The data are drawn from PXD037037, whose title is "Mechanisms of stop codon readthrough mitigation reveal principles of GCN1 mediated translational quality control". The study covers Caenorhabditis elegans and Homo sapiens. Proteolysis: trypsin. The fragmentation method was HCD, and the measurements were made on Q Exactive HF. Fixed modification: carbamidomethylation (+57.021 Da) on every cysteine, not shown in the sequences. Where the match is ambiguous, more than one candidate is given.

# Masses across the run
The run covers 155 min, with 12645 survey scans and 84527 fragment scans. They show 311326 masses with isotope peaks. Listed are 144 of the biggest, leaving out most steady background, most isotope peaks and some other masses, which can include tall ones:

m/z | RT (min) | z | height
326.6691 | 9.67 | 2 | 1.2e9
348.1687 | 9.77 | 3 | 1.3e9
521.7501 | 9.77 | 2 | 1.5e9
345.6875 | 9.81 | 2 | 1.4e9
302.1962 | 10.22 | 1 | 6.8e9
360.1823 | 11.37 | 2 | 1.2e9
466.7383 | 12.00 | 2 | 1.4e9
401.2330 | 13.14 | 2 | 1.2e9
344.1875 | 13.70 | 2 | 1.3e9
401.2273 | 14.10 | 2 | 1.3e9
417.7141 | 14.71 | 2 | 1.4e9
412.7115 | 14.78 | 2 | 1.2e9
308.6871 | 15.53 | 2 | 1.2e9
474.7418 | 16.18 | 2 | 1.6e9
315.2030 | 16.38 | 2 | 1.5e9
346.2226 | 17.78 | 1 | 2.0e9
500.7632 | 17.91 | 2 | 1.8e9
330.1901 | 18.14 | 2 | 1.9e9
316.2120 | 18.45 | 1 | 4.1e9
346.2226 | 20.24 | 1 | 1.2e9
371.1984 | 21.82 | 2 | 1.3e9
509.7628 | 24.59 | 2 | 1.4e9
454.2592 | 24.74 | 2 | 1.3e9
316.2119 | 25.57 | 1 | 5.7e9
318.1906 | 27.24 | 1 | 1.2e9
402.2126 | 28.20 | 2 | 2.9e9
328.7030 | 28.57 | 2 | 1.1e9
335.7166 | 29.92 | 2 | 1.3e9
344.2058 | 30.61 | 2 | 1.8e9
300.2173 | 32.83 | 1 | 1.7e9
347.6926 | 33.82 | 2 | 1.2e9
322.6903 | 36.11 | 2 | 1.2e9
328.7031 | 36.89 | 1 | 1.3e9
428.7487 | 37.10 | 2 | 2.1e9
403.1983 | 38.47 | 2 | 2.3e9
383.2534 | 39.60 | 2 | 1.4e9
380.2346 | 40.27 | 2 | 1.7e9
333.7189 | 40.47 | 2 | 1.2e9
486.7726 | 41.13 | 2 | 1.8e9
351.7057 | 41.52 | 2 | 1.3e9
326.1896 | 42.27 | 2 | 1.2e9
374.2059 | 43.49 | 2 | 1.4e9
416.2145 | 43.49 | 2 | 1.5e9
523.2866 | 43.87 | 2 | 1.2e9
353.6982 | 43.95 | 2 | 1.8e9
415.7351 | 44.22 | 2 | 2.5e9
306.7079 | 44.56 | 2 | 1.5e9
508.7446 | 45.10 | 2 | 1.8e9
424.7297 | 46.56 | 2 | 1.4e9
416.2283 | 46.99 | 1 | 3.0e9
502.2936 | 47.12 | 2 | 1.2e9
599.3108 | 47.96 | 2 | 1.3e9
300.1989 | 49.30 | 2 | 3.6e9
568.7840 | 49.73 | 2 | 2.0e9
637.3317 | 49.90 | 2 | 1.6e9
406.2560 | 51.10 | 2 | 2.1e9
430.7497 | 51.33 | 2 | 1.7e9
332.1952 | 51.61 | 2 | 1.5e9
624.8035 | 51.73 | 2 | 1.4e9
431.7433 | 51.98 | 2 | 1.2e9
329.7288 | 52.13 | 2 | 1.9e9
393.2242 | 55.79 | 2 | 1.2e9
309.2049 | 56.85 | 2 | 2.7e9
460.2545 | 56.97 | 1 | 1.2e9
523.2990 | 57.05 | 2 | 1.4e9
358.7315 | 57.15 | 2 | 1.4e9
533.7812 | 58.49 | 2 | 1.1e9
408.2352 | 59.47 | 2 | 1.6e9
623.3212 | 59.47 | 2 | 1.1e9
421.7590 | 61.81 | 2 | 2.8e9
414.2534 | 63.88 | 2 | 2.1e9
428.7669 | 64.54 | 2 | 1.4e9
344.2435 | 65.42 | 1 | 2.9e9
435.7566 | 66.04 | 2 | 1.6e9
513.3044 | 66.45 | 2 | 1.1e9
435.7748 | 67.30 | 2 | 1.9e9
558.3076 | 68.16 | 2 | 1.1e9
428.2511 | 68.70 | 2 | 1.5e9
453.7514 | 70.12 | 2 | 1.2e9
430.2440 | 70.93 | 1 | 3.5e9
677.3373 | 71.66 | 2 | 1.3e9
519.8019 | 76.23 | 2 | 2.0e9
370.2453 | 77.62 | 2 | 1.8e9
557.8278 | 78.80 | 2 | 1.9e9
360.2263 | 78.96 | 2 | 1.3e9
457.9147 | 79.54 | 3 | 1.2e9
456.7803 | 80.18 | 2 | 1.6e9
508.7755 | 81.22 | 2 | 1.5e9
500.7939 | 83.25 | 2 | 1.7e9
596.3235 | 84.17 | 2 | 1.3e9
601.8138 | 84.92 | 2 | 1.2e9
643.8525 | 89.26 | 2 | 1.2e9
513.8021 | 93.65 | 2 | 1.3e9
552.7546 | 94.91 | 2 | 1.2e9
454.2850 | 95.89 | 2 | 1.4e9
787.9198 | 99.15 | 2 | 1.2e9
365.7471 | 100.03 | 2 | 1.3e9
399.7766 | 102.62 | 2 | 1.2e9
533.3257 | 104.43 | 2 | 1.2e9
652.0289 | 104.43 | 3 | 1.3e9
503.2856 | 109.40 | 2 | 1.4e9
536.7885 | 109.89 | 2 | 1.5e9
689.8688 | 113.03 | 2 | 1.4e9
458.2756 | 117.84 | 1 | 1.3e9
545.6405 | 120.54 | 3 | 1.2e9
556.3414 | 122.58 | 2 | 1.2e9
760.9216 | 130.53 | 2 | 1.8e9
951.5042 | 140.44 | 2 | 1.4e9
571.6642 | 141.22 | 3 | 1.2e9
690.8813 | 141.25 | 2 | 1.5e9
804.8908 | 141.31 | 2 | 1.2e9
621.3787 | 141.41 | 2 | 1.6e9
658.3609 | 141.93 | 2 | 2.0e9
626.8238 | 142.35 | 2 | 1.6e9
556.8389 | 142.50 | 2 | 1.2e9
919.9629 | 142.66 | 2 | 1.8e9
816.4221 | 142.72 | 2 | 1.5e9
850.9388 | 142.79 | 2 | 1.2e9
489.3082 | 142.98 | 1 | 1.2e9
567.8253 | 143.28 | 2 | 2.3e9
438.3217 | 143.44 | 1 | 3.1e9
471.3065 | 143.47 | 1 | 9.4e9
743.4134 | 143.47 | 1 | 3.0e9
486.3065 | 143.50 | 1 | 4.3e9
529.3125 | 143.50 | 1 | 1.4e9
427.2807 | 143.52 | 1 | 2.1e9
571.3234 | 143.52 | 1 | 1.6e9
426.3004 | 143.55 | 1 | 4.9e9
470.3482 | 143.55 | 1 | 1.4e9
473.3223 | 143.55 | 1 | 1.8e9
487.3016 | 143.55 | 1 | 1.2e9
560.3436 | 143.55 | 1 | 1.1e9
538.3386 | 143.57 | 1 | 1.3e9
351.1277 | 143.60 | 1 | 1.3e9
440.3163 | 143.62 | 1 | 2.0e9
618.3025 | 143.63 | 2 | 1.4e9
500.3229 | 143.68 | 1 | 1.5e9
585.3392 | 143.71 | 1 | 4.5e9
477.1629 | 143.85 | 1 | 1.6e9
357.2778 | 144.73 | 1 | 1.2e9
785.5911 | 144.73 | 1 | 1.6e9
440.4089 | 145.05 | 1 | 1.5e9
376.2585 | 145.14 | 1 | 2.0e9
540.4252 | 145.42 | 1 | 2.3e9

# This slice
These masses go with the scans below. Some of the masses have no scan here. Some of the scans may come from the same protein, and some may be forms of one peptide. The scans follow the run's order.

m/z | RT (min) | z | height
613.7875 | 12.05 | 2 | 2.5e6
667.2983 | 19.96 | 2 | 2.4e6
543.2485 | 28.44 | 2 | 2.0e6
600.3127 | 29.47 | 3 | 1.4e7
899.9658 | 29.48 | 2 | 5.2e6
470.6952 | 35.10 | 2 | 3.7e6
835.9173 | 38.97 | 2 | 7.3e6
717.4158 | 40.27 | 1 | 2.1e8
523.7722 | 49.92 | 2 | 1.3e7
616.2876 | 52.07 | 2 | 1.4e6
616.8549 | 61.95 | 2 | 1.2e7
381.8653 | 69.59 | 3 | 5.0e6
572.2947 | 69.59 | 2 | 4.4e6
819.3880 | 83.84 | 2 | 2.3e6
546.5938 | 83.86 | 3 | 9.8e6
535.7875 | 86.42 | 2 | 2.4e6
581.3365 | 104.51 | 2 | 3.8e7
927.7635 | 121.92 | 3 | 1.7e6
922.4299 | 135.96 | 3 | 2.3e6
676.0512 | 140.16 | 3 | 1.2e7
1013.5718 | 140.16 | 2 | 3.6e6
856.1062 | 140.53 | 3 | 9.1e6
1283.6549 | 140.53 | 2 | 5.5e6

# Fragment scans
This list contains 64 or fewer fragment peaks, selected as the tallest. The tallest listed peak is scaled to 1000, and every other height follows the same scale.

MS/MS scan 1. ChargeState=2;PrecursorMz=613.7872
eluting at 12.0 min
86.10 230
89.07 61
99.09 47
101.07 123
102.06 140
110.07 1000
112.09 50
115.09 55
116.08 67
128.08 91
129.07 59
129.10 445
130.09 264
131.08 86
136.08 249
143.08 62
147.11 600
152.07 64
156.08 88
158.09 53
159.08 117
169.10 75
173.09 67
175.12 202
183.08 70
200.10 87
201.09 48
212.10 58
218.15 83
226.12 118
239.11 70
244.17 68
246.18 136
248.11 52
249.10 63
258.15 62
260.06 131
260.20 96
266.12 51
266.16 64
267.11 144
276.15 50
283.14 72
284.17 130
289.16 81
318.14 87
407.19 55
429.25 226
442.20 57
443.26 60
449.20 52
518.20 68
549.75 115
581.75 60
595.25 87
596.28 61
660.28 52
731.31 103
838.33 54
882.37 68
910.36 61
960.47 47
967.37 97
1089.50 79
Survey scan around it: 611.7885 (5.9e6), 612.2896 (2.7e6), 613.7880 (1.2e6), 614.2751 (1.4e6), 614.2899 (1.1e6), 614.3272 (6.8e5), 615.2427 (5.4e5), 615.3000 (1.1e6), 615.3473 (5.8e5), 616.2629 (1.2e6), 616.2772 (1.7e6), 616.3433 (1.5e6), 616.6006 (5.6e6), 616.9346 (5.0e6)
Ion assignments: 147.11 y1; 260.20 y2; 960.47 y8; 1089.50 y9; 267.11 b2; 595.25 b5; 838.33 b7; 967.37 b8; 129.10 y1-H2O; 130.09 y1-NH3; 249.10 b2-H2O; 239.11 a2; 86.10 imm(L/I); 101.07 imm(Q); 102.06 imm(E); 110.07 imm(H)
Peptide: HEEAQNEEIK
Confidence: 99%

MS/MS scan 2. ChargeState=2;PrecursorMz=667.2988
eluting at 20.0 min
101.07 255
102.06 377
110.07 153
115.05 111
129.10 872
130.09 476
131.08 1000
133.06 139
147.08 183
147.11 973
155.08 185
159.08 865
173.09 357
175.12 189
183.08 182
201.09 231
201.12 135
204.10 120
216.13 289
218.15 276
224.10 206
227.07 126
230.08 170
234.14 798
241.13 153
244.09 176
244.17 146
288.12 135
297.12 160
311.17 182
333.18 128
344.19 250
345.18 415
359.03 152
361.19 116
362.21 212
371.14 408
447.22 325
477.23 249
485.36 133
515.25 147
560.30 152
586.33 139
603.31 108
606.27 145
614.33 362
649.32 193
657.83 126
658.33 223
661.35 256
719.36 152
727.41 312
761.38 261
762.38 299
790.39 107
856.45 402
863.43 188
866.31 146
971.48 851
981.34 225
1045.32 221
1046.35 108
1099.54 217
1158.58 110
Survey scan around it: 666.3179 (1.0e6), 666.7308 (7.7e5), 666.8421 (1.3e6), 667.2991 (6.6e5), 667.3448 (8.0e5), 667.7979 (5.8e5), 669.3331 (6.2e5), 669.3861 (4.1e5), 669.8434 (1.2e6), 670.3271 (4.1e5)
Ion assignments: 147.11 y1; 218.15 y2; 333.18 y3; 447.22 y4; 560.30 y5; 661.35 y6; 790.39 y7; 201.09 b2; 129.10 y1-H2O; 130.09 y1-NH3; 201.12 y2-NH3; 183.08 b2-H2O; 297.12 b3-H2O; 102.06 a1; 173.09 a2
Peptide: EANDNETINDAK
Confidence: 99%

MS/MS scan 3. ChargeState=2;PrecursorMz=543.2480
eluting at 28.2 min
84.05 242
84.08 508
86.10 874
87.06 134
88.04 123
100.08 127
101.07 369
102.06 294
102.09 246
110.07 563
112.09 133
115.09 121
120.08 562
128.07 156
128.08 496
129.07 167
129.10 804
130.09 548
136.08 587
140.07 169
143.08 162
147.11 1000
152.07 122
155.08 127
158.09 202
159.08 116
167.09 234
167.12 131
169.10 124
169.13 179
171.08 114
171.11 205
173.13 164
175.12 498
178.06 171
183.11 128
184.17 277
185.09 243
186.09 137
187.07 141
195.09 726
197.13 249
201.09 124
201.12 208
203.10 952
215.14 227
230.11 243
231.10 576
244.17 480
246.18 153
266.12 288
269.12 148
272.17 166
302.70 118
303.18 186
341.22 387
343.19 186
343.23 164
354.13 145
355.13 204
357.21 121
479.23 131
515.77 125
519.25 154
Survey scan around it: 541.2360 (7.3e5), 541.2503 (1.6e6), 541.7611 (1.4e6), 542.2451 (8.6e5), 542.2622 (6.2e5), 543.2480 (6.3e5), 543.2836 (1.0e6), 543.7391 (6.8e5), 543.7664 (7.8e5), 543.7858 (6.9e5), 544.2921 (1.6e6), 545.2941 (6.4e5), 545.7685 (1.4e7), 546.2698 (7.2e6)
Ion assignments: -
Peptide: no reliable match

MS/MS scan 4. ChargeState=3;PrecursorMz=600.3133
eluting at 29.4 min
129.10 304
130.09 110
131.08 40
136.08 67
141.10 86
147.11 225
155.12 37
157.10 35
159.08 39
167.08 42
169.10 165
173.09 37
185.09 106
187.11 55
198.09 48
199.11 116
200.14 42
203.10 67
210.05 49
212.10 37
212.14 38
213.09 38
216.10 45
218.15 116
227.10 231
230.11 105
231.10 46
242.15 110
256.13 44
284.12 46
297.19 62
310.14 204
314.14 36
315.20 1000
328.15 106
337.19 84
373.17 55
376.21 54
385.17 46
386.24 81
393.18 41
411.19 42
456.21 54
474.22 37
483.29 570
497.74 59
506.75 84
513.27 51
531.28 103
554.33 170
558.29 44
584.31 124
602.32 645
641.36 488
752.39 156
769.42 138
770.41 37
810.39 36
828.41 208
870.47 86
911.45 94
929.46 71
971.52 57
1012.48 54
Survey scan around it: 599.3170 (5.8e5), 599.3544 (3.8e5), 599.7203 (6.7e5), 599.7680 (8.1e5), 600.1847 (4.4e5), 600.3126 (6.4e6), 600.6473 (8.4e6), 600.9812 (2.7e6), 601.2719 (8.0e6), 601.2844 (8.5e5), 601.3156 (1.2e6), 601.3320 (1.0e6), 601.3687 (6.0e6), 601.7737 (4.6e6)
Ion assignments: 147.11 y1; 218.15 y2; 315.20 y3; 386.24 y4; 483.29 y5; 242.15 y5 2+; 554.33 y6; 641.36 y7; 769.42 y8; 870.47 y9; 971.52 y10; 531.28 b5; 602.32 b6; 828.41 b8; 929.46 b9; 129.10 y1-H2O; 130.09 y1-NH3; 200.14 y2-H2O; 297.19 y3-H2O; 752.39 y8-NH3; 376.21 y8-H2O 2+; 212.14 b2-H2O; 513.27 b5-H2O; 584.31 b6-H2O; 911.45 b9-H2O; 506.75 b10-H2O 2+; 131.08 int. SA-CO; 141.10 int. AP-CO; 159.08 int. SA; 169.10 int. AP; 173.09 int. TA; 185.09 int. TT-H2O; 198.09 int. QS-H2O; 199.11 int. PE-CO; 203.10 int. TT; 212.10 int. TQ-H2O; 213.09 int. TE-H2O; 216.10 int. QS; 227.10 int. PE; 230.11 int. TQ; 231.10 int. TE; 256.13 int. SAP; 310.14 int. PET-H2O; 328.15 int. PET; 337.19 int. APAP; 373.17 int. ETAA
Peptide: KTETAAPETTQSAPAPAK
Confidence: 99%

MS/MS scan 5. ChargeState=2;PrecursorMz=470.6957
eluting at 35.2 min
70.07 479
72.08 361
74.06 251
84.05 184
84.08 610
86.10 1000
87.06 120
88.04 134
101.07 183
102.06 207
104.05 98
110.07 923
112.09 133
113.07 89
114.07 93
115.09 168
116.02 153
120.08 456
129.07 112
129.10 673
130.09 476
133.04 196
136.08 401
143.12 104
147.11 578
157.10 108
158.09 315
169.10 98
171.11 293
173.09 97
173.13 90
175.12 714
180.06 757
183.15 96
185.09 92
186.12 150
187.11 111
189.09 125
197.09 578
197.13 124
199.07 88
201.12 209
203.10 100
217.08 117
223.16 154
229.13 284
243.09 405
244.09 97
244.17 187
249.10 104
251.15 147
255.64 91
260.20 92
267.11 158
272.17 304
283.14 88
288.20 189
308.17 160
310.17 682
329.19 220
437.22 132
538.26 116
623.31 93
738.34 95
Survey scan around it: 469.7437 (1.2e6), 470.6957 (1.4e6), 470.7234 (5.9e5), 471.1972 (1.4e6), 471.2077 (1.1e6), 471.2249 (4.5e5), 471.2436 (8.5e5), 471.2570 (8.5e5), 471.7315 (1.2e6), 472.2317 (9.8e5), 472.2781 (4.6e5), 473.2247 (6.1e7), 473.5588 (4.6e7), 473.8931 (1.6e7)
Ion assignments: -
Peptide: no confident match

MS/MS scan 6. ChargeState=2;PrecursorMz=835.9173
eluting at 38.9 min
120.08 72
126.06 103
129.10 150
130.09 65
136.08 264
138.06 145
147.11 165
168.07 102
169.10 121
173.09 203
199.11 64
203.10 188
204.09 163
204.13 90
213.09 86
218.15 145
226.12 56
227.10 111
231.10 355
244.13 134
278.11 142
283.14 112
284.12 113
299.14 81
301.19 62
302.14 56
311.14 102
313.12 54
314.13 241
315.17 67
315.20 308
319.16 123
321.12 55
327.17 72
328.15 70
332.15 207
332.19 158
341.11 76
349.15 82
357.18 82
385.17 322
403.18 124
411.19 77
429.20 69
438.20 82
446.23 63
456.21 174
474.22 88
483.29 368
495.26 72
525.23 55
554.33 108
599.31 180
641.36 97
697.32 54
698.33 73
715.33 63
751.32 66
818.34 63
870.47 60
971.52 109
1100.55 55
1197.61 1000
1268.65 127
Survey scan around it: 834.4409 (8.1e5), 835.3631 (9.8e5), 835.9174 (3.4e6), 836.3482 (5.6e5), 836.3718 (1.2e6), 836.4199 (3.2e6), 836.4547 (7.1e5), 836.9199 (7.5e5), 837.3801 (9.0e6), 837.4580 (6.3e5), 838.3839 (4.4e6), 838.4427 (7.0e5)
Relative to scan 4, the neutral mass is about 128.10 Da lighter. The peaks in common include that scan's y1, y2, y3, y5, y6, y7, y9 and y10. Moved by the same mass: that scan's b5 to 403.18 (b4 here), b6 to 474.22 (b5 here).
Ion assignments: 147.11 y1; 218.15 y2; 315.20 y3; 483.29 y5; 554.33 y6; 641.36 y7; 870.47 y9; 971.52 y10; 1100.55 y11; 1197.61 y12; 599.31 y12 2+; 1268.65 y13; 231.10 b2; 332.15 b3; 403.18 b4; 474.22 b5; 129.10 y1-H2O; 130.09 y1-NH3; 213.09 b2-H2O; 314.13 b3-H2O; 385.17 b4-H2O; 456.21 b5-H2O; 203.10 a2; 446.23 a5; 169.10 int. AP; 173.09 int. TA; 199.11 int. PE-CO; 226.12 int. TAA-H2O; 227.10 int. PE; 244.13 int. TAA; 284.12 int. ETA-H2O; 302.14 int. ETA; 328.15 int. PET; 429.20 int. PETT
Peptide: TETAAPETTQSAPAPAK
Confidence: 99%

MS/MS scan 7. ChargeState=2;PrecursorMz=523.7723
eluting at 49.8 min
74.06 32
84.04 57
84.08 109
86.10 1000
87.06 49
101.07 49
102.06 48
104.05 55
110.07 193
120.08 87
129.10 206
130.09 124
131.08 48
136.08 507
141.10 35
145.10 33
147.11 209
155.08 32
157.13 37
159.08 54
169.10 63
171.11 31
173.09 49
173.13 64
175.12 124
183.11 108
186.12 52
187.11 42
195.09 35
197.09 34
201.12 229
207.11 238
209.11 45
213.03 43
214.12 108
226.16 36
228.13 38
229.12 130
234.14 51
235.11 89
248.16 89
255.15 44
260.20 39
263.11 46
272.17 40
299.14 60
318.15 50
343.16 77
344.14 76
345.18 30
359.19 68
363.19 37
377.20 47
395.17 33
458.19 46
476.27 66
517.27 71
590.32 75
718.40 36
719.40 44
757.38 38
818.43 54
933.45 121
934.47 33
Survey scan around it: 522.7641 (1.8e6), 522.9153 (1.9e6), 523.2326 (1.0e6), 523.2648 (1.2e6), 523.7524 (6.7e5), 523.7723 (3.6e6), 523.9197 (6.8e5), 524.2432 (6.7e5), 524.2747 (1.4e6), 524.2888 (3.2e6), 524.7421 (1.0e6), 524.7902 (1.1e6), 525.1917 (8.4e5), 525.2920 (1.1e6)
Ion assignments: 147.11 y1; 248.16 y2; 377.20 y3; 476.27 y4; 590.32 y5; 818.43 y7; 933.45 y8; 229.12 b2; 344.14 b3; 129.10 y1-H2O; 130.09 y1-NH3; 359.19 y3-H2O; 201.12 a2; 343.16 int. DIN; 458.19 int. DDIN; 74.06 imm(T); 84.04 imm(E-H2O); 84.08 imm(K-NH3); 86.10 imm(L/I); 87.06 imm(N); 102.06 imm(E)
Peptide: IDDINVETK
Confidence: 99%

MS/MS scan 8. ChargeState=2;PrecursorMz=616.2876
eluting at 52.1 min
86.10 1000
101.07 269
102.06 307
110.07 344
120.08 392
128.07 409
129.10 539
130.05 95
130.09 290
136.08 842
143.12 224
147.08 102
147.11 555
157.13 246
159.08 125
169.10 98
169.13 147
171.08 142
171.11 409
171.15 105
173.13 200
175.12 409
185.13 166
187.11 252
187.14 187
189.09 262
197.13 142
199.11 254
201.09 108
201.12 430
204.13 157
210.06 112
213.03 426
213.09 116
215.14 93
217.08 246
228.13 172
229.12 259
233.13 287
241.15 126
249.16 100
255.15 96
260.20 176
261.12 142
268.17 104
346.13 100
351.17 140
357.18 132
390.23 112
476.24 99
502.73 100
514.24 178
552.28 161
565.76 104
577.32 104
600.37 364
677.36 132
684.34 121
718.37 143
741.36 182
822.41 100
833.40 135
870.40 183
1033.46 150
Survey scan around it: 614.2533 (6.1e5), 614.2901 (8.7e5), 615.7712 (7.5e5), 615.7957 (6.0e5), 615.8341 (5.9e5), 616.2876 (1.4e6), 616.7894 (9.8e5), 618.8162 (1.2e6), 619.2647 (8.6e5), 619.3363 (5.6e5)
Ion assignments: 147.11 y1; 204.13 y2; 351.17 y3; 514.24 y4; 684.34 y6; 741.36 y7; 870.40 y8; 1033.46 y9; 565.76 y10 2+; 199.11 b2; 129.10 y1-H2O; 130.09 y1-NH3; 187.11 y2-NH3; 677.36 y7-CH4SO; 171.11 a2; 228.13 int. GGI; 357.18 int. EGGI; 86.10 imm(L/I); 102.06 imm(E); 136.08 imm(Y)
Peptide: TPYEGGIYM(ox)GK
Confidence: 99%

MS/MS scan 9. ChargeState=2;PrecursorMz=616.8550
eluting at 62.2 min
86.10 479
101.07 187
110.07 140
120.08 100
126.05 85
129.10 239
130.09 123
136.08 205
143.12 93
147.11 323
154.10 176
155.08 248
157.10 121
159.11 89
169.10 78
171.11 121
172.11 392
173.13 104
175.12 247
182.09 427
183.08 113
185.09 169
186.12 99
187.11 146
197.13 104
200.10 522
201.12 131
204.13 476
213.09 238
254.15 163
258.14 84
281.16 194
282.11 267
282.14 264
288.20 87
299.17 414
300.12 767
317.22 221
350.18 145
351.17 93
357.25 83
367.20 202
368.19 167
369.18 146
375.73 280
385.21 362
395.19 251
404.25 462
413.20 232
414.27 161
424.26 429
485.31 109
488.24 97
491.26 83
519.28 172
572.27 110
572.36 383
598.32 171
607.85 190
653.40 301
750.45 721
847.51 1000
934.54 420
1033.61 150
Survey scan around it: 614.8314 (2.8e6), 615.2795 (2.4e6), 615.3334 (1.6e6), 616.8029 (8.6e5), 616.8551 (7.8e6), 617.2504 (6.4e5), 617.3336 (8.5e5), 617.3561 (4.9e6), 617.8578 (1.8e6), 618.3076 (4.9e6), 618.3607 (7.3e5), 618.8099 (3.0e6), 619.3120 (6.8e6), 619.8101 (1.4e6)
Ion assignments: 147.11 y1; 357.25 y3; 414.27 y4; 485.31 y5; 653.40 y7; 750.45 y8; 375.73 y8 2+; 847.51 y9; 424.26 y9 2+; 934.54 y10; 1033.61 y11; 200.10 b2; 299.17 b3; 129.10 y1-H2O; 130.09 y1-NH3; 182.09 b2-H2O; 183.08 b2-NH3; 281.16 b3-H2O; 282.14 b3-NH3; 368.19 b4-H2O; 369.18 b4-NH3; 101.07 a1; 172.11 a2; 607.85 precursor-H2O 2+; 143.12 int. AV-CO; 155.08 int. GP; 157.10 int. SP-CO; 159.11 int. VS-CO; 169.10 int. PA; 171.11 int. AV; 185.09 int. SP; 187.11 int. VS; 258.14 int. AVS; 491.26 int. PPPAAG; 86.10 imm(L/I)
Peptide: QAVSPPPAAGPIK
Confidence: 99%

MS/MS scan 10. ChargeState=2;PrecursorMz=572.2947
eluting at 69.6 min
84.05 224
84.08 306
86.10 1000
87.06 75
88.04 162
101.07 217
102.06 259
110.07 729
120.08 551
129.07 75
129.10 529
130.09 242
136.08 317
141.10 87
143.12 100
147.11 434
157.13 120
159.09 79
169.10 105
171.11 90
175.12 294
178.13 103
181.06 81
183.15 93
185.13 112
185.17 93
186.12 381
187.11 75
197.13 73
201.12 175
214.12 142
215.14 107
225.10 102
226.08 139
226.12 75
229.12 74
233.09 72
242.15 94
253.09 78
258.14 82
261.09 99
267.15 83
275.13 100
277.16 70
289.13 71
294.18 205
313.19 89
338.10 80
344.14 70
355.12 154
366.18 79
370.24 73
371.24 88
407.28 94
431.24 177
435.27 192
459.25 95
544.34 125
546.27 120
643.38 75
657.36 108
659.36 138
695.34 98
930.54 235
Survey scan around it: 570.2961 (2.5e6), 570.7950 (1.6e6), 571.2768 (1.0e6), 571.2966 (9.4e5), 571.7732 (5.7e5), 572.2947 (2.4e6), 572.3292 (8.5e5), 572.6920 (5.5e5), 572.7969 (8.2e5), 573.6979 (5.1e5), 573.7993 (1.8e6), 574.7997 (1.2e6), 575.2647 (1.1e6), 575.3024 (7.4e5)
Ion assignments: 147.11 y1; 294.18 y2; 431.24 y3; 546.27 y4; 659.36 y5; 129.10 y1-H2O; 130.09 y1-NH3; 225.10 b2-H2O; 226.08 b2-NH3; 355.12 b3-NH3; 695.34 b6-H2O; 101.07 a1; 366.18 int. LDH; 84.05 imm(E-H2O); 84.08 imm(K-NH3); 86.10 imm(L/I); 87.06 imm(N); 88.04 imm(D); 102.06 imm(E); 110.07 imm(H); 120.08 imm(F)
Peptide: QNEILDHFK
Confidence: 99%

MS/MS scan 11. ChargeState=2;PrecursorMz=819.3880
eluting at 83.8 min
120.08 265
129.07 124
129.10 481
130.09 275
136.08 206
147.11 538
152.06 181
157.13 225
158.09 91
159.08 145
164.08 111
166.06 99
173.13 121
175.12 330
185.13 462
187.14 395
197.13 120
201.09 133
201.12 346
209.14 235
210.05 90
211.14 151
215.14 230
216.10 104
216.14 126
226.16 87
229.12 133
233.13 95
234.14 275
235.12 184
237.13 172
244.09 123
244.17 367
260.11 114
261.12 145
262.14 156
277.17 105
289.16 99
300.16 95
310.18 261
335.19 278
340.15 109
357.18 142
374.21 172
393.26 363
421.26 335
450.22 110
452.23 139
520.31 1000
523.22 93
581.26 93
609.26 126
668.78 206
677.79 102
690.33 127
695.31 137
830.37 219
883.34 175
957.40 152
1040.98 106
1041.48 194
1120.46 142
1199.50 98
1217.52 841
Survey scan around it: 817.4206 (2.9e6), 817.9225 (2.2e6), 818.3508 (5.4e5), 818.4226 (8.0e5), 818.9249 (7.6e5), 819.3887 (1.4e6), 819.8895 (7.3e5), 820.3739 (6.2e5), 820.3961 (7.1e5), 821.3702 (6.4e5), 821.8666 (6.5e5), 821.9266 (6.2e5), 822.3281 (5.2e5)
Ion assignments: 147.11 y1; 234.14 y2; 335.19 y3; 450.22 y4; 581.26 y5; 695.31 y6; 957.40 y8; 1120.46 y9; 1217.52 y10; 609.26 y10 2+; 677.79 y11 2+; 185.13 b2; 421.26 b4; 129.10 y1-H2O; 130.09 y1-NH3; 216.14 y2-H2O; 1199.50 y10-H2O; 668.78 y11-H2O 2+; 157.13 a2; 393.26 a4; 523.22 int. PYFD; 120.08 imm(F); 136.08 imm(Y)
Peptide: ALVHPYFDNMDTSK
Confidence: 99%

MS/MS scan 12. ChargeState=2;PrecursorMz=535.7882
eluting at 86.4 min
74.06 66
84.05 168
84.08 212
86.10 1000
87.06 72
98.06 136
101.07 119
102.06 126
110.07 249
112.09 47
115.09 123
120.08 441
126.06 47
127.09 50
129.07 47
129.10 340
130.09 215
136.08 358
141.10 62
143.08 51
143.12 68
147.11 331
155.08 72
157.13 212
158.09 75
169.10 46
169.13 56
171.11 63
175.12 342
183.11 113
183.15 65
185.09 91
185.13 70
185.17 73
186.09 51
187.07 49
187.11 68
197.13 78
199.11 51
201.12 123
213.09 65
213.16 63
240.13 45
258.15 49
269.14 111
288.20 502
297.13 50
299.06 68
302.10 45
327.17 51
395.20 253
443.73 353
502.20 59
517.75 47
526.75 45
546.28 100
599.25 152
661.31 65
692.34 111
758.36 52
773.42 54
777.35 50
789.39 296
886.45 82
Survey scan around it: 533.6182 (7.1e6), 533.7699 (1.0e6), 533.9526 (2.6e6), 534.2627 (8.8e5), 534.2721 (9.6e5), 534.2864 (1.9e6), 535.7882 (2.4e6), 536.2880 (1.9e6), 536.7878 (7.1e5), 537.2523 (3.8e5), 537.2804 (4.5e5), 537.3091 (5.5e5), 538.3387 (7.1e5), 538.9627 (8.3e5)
Ion assignments: 175.12 y1; 288.20 y2; 692.34 y6; 789.39 y7; 395.20 y7 2+; 886.45 y8; 443.73 y8 2+; 185.13 b2; 158.09 y1-NH3; 157.13 a2; 502.20 int. PSMAD; 599.25 int. PPSMAD; 86.10 imm(L/I); 112.09 imm(R-NH3)
Peptide: AIPPSMADLR
Confidence: 99%

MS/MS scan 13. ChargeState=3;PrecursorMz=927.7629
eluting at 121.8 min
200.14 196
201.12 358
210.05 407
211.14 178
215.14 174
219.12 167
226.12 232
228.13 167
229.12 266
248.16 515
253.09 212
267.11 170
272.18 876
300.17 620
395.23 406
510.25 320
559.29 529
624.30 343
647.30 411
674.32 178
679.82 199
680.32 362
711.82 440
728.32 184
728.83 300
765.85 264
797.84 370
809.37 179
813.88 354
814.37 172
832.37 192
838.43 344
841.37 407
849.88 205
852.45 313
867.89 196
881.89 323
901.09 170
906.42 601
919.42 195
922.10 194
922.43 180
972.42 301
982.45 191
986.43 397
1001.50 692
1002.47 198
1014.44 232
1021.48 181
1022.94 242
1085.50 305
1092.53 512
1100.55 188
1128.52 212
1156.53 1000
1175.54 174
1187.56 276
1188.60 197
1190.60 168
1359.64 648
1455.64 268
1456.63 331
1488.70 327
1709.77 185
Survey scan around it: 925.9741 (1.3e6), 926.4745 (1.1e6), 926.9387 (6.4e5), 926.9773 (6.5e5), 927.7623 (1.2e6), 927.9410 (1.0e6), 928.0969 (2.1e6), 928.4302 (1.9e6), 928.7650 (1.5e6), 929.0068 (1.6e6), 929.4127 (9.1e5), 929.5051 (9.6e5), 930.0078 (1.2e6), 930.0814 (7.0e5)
Ion assignments: 248.16 y2; 395.23 y3; 510.25 y4; 624.30 y5; 838.43 y7; 1001.50 y8; 1100.55 y9; 1359.64 y12; 680.32 y12 2+; 1488.70 y13; 986.43 b8; 1085.50 b9; 1156.53 b10; 647.30 b11 2+; 711.82 b12 2+; 797.84 b14 2+; 841.37 b15 2+; 972.42 b17 2+; 1022.94 b18 2+; 982.45 y18-H2O 2+; 922.43 b8-CH4SO; 832.37 b15-H2O 2+; 881.89 b16-H2O 2+; 1014.44 b18-NH3 2+; 906.42 precursor-CH4SO 3+; 922.10 precursor-NH3 3+; 200.14 int. LN-CO; 201.12 int. EV-CO; 211.14 int. PI; 215.14 int. TL; 228.13 int. LN; 229.12 int. EV; 267.11 int. HE
Peptide: (ac)-M(ox)DPIREGEVAHEGDSVYTLNDFTK
Confidence: 99%

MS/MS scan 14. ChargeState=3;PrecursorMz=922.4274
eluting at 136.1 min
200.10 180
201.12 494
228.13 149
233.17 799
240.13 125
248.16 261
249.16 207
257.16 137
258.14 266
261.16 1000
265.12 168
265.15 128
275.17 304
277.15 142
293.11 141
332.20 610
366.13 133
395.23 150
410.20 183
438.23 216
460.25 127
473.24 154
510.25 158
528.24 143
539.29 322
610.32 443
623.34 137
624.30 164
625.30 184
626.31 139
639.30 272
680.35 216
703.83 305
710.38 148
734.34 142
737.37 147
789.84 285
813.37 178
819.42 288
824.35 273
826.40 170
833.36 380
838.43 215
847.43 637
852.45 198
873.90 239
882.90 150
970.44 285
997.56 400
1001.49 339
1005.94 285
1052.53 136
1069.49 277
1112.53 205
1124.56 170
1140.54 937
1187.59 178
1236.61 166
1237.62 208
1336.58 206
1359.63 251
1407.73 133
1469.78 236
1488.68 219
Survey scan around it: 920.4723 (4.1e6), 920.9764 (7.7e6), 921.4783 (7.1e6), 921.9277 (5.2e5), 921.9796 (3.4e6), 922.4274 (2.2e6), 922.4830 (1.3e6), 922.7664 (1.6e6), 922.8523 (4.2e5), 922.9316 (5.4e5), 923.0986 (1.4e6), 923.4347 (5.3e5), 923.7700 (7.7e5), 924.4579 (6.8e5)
Against scan 13, the neutral mass is about 16.01 Da lighter. The peaks in common include that scan's y2, y3, y4, y5, y7, y8, y12 and y13. Moved by the same mass, divided by the ion's charge: that scan's b8 to 970.44, b9 to 1069.49, b10 to 1140.54, b11 2+ to 639.30, b12 2+ to 703.83.
Ion assignments: 248.16 y2; 395.23 y3; 510.25 y4; 624.30 y5; 737.37 y6; 838.43 y7; 1001.49 y8; 1187.59 y10; 1359.63 y12; 1488.68 y13; 813.37 y14 2+; 826.40 y22 3+; 970.44 b8; 1069.49 b9; 1140.54 b10; 639.30 b11 2+; 703.83 b12 2+; 789.84 b14 2+; 833.36 b15 2+; 882.90 b16 2+; 824.35 b7-NH3; 873.90 b16-H2O 2+; 1005.94 b18-H2O 2+; 1112.53 a10
Peptide: (ac)-MDPIREGEVAHEGDSVYTLNDFTK
Confidence: 99%

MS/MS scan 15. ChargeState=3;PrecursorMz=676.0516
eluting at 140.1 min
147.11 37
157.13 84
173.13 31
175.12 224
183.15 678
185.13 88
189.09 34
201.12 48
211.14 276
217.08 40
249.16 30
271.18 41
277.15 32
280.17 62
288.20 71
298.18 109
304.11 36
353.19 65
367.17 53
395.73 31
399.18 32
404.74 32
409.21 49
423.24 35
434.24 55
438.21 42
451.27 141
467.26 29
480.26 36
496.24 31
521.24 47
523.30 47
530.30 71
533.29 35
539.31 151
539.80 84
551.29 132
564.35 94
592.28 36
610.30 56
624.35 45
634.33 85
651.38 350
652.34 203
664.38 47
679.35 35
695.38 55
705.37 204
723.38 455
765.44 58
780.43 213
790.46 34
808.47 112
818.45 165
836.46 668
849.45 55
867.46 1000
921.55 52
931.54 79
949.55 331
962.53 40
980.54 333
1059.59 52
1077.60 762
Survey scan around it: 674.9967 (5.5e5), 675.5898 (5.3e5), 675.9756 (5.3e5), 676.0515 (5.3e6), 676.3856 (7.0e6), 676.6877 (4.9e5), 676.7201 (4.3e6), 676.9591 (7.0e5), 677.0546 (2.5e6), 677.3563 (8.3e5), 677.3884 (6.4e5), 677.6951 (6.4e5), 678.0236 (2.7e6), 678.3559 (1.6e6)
Ion assignments: 175.12 y1; 288.20 y2; 451.27 y3; 564.35 y4; 651.38 y5; 780.43 y6; 867.46 y7; 980.54 y8; 1077.60 y9; 185.13 b2; 551.29 b6; 652.34 b7; 723.38 b8; 836.46 b9; 949.55 b10; 271.18 y2-NH3; 434.24 y3-NH3; 849.45 y7-H2O; 962.53 y8-H2O; 1059.59 y9-H2O; 530.30 y9-H2O 2+; 533.29 b6-H2O; 634.33 b7-H2O; 705.37 b8-H2O; 353.19 b8-H2O 2+; 818.45 b9-H2O; 931.54 b10-H2O; 157.13 a2; 523.30 a6; 624.35 a7; 695.38 a8; 808.47 a9; 921.55 a10; 173.13 int. LS-CO; 183.15 int. IP-CO; 189.09 int. SE-CO; 201.12 int. LS; 211.14 int. IP; 217.08 int. SE; 249.16 int. LY-CO; 277.15 int. LY; 280.17 int. PLS-H2O; 298.18 int. PLS; 304.11 int. SES; 367.17 int. TAGH; 423.24 int. HTAL
Peptide: IATAGHTALIPLSESLYIR
Confidence: 99%

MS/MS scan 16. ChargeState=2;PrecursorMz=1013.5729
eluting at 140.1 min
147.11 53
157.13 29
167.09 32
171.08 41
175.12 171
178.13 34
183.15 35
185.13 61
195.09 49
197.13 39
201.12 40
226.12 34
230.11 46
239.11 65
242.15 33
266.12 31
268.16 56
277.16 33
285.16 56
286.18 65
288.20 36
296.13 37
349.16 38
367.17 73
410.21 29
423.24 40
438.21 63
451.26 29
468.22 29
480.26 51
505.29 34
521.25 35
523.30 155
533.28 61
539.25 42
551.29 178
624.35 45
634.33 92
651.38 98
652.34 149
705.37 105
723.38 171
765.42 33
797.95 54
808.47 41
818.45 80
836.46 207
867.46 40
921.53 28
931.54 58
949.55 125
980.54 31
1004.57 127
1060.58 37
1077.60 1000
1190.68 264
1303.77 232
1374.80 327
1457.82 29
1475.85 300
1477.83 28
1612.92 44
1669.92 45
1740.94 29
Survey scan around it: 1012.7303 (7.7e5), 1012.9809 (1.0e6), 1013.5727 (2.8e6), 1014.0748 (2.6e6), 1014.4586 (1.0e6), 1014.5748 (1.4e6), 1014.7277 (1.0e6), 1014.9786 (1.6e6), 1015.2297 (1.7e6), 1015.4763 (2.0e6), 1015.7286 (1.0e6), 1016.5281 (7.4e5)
The same neutral mass as scan 15, at another charge and at about the same time. Recurring here: scan 15's b10, y1, y2, y3, y5, y7, y8 and y9.
Ion assignments: 175.12 y1; 288.20 y2; 451.26 y3; 651.38 y5; 867.46 y7; 980.54 y8; 1077.60 y9; 1190.68 y10; 1303.77 y11; 1374.80 y12; 1475.85 y13; 1612.92 y14; 1669.92 y15; 185.13 b2; 286.18 b3; 551.29 b6; 652.34 b7; 723.38 b8; 836.46 b9; 949.55 b10; 797.95 y14-H2O 2+; 268.16 b3-H2O; 533.28 b6-H2O; 634.33 b7-H2O; 705.37 b8-H2O; 818.45 b9-H2O; 931.54 b10-H2O; 157.13 a2; 523.30 a6; 624.35 a7; 808.47 a9; 1004.57 precursor-H2O 2+; 167.09 int. GH-CO; 195.09 int. GH; 201.12 int. LS; 230.11 int. TAG; 239.11 int. HT; 266.12 int. AGH; 296.13 int. GHT; 367.17 int. TAGH; 423.24 int. HTAL
Peptide: IATAGHTALIPLSESLYIR
Confidence: 99%

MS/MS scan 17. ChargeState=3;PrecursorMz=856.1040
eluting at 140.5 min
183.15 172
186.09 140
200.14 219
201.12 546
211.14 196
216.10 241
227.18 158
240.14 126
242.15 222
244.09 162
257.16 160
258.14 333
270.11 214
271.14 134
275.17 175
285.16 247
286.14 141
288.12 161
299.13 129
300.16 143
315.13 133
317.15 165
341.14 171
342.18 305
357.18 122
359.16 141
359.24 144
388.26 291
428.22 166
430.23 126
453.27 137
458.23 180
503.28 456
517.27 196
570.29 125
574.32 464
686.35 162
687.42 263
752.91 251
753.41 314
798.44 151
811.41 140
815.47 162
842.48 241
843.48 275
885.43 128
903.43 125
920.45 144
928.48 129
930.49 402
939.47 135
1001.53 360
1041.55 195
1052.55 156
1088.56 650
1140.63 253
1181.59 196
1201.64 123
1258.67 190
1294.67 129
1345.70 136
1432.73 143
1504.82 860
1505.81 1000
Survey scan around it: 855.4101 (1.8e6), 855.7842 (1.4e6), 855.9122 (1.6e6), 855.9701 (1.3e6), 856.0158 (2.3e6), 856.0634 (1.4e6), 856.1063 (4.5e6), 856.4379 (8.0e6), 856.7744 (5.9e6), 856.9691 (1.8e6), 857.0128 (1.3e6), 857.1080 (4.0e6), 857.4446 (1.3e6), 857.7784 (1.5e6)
Ion assignments: 275.17 y2; 388.26 y3; 503.28 y4; 574.32 y5; 815.47 y7; 930.49 y8; 1001.53 y9; 1088.56 y10; 1201.64 y11; 1258.67 y12; 1345.70 y13; 1432.73 y14; 201.12 b2; 517.27 b5; 920.45 b9; 257.16 y2-H2O; 258.14 y2-NH3; 798.44 y7-NH3; 570.29 b6-H2O; 903.43 b9-NH3; 299.13 int. TNT-H2O; 315.13 int. ADQ; 317.15 int. TNT; 357.18 int. DQL; 428.22 int. ADQL; 430.23 int. QLTS
Peptide: TVTNTAGFQLTSSGLSADQLADLQK
Confidence: 99%
Likely also present: LGESAIVIELPEGEVR, charge 2, m/z 855.97; its peaks: 300.16 b3; 458.23 b5; 686.35 y6; 928.48 y8; 1041.55 y9; 1140.63 y10

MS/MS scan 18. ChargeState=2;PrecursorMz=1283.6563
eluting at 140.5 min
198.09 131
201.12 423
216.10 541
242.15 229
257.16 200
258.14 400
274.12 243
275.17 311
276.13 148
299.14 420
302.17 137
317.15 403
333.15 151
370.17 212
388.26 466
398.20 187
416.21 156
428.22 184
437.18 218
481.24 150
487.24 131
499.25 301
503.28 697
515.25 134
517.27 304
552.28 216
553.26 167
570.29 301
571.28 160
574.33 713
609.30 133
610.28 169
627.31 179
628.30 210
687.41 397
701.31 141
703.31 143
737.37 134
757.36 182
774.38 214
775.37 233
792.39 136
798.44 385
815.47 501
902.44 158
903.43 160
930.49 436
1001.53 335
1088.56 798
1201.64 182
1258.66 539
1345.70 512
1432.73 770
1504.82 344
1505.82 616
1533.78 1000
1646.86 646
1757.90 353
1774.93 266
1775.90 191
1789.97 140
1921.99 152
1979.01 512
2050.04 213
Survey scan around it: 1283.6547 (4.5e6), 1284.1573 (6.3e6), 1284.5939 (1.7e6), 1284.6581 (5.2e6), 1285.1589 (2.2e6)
The same neutral mass as scan 17, at another charge and at about the same time. Recurring here: scan 17's y7, y8, y9, y10, y11, y12, y13 and y14.
Ion assignments: 275.17 y2; 388.26 y3; 503.28 y4; 687.41 y6; 815.47 y7; 930.49 y8; 1001.53 y9; 1088.56 y10; 1201.64 y11; 1258.66 y12; 1345.70 y13; 1432.73 y14; 1533.78 y15; 1646.86 y16; 1774.93 y17; 1921.99 y18; 1979.01 y19; 2050.04 y20; 201.12 b2; 302.17 b3; 416.21 b4; 517.27 b5; 792.39 b8; 257.16 y2-H2O; 258.14 y2-NH3; 798.44 y7-NH3; 1757.90 y17-NH3; 398.20 b4-H2O; 499.25 b5-H2O; 570.29 b6-H2O; 627.31 b7-H2O; 774.38 b8-H2O; 775.37 b8-NH3; 902.44 b9-H2O; 198.09 int. TN-H2O; 216.10 int. TN; 242.15 int. QL; 276.13 int. FQ; 299.14 int. TNT-H2O; 317.15 int. TNT; 333.15 int. GFQ
Peptide: TVTNTAGFQLTSSGLSADQLADLQK
Confidence: 99%

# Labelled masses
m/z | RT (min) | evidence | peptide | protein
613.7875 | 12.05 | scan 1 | HEEAQNEEIK | Cation efflux protein cytoplasmic domain-containing protein (Q20864)
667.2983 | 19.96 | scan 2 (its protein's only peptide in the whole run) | EANDNETINDAK | Uncharacterized protein (Q22313) (rests on one peptide)
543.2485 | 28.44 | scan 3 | unassigned | -
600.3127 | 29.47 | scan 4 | KTETAAPETTQSAPAPAK | CUE domain-containing protein (Q9N4I3)
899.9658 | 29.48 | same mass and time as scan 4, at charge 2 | KTETAAPETTQSAPAPAK | CUE domain-containing protein (Q9N4I3)
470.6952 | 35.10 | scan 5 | unassigned | -
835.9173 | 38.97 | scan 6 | TETAAPETTQSAPAPAK | CUE domain-containing protein (Q9N4I3)
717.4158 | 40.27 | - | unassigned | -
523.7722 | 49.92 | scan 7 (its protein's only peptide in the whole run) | IDDINVETK | cuc-1 (rests on one peptide)
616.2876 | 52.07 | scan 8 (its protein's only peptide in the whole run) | TPYEGGIYM(ox)GK | ubc-26 (rests on one peptide)
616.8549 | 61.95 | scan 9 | QAVSPPPAAGPIK | CUE domain-containing protein (Q9N4I3)
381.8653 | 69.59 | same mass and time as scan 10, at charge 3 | QNEILDHFK | Cation efflux protein cytoplasmic domain-containing protein (Q20864)
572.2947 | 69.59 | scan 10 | QNEILDHFK | Cation efflux protein cytoplasmic domain-containing protein (Q20864)
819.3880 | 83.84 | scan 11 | ALVHPYFDNMDTSK | cdk-1
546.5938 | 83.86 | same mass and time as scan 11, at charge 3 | ALVHPYFDNMDTSK | cdk-1
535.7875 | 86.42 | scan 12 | AIPPSMADLR | oxa-1
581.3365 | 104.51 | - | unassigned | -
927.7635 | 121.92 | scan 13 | (ac)-M(ox)DPIREGEVAHEGDSVYTLNDFTK | cdk-1
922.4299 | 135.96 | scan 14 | (ac)-MDPIREGEVAHEGDSVYTLNDFTK | cdk-1
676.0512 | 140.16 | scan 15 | IATAGHTALIPLSESLYIR | pfd-5
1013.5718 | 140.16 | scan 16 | IATAGHTALIPLSESLYIR | pfd-5
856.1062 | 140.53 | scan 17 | TVTNTAGFQLTSSGLSADQLADLQK | CUE domain-containing protein (Q9N4I3)
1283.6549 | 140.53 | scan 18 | TVTNTAGFQLTSSGLSADQLADLQK | CUE domain-containing protein (Q9N4I3)

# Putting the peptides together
- Scans 1 and 10: 2 peptides of Cation efflux protein cytoplasmic domain-containing protein (CELE_F56C9.3, Q20864). These scans cover residues 56-64 and 119-128 of its 446 residues.
- Scans 4, 6, 9, 17 and 18: 4 peptides of CUE domain-containing protein (CELE_Y71F9AL.9, Q9N4I3). These scans cover residues 80-97, 189-201 and 235-259 of its 314 residues.
- Scans 11, 13 and 14: 2 peptides of Cyclin-dependent kinase 1 (cdk-1, P34556). These scans cover residues 1-24 and 306-319 of its 332 residues.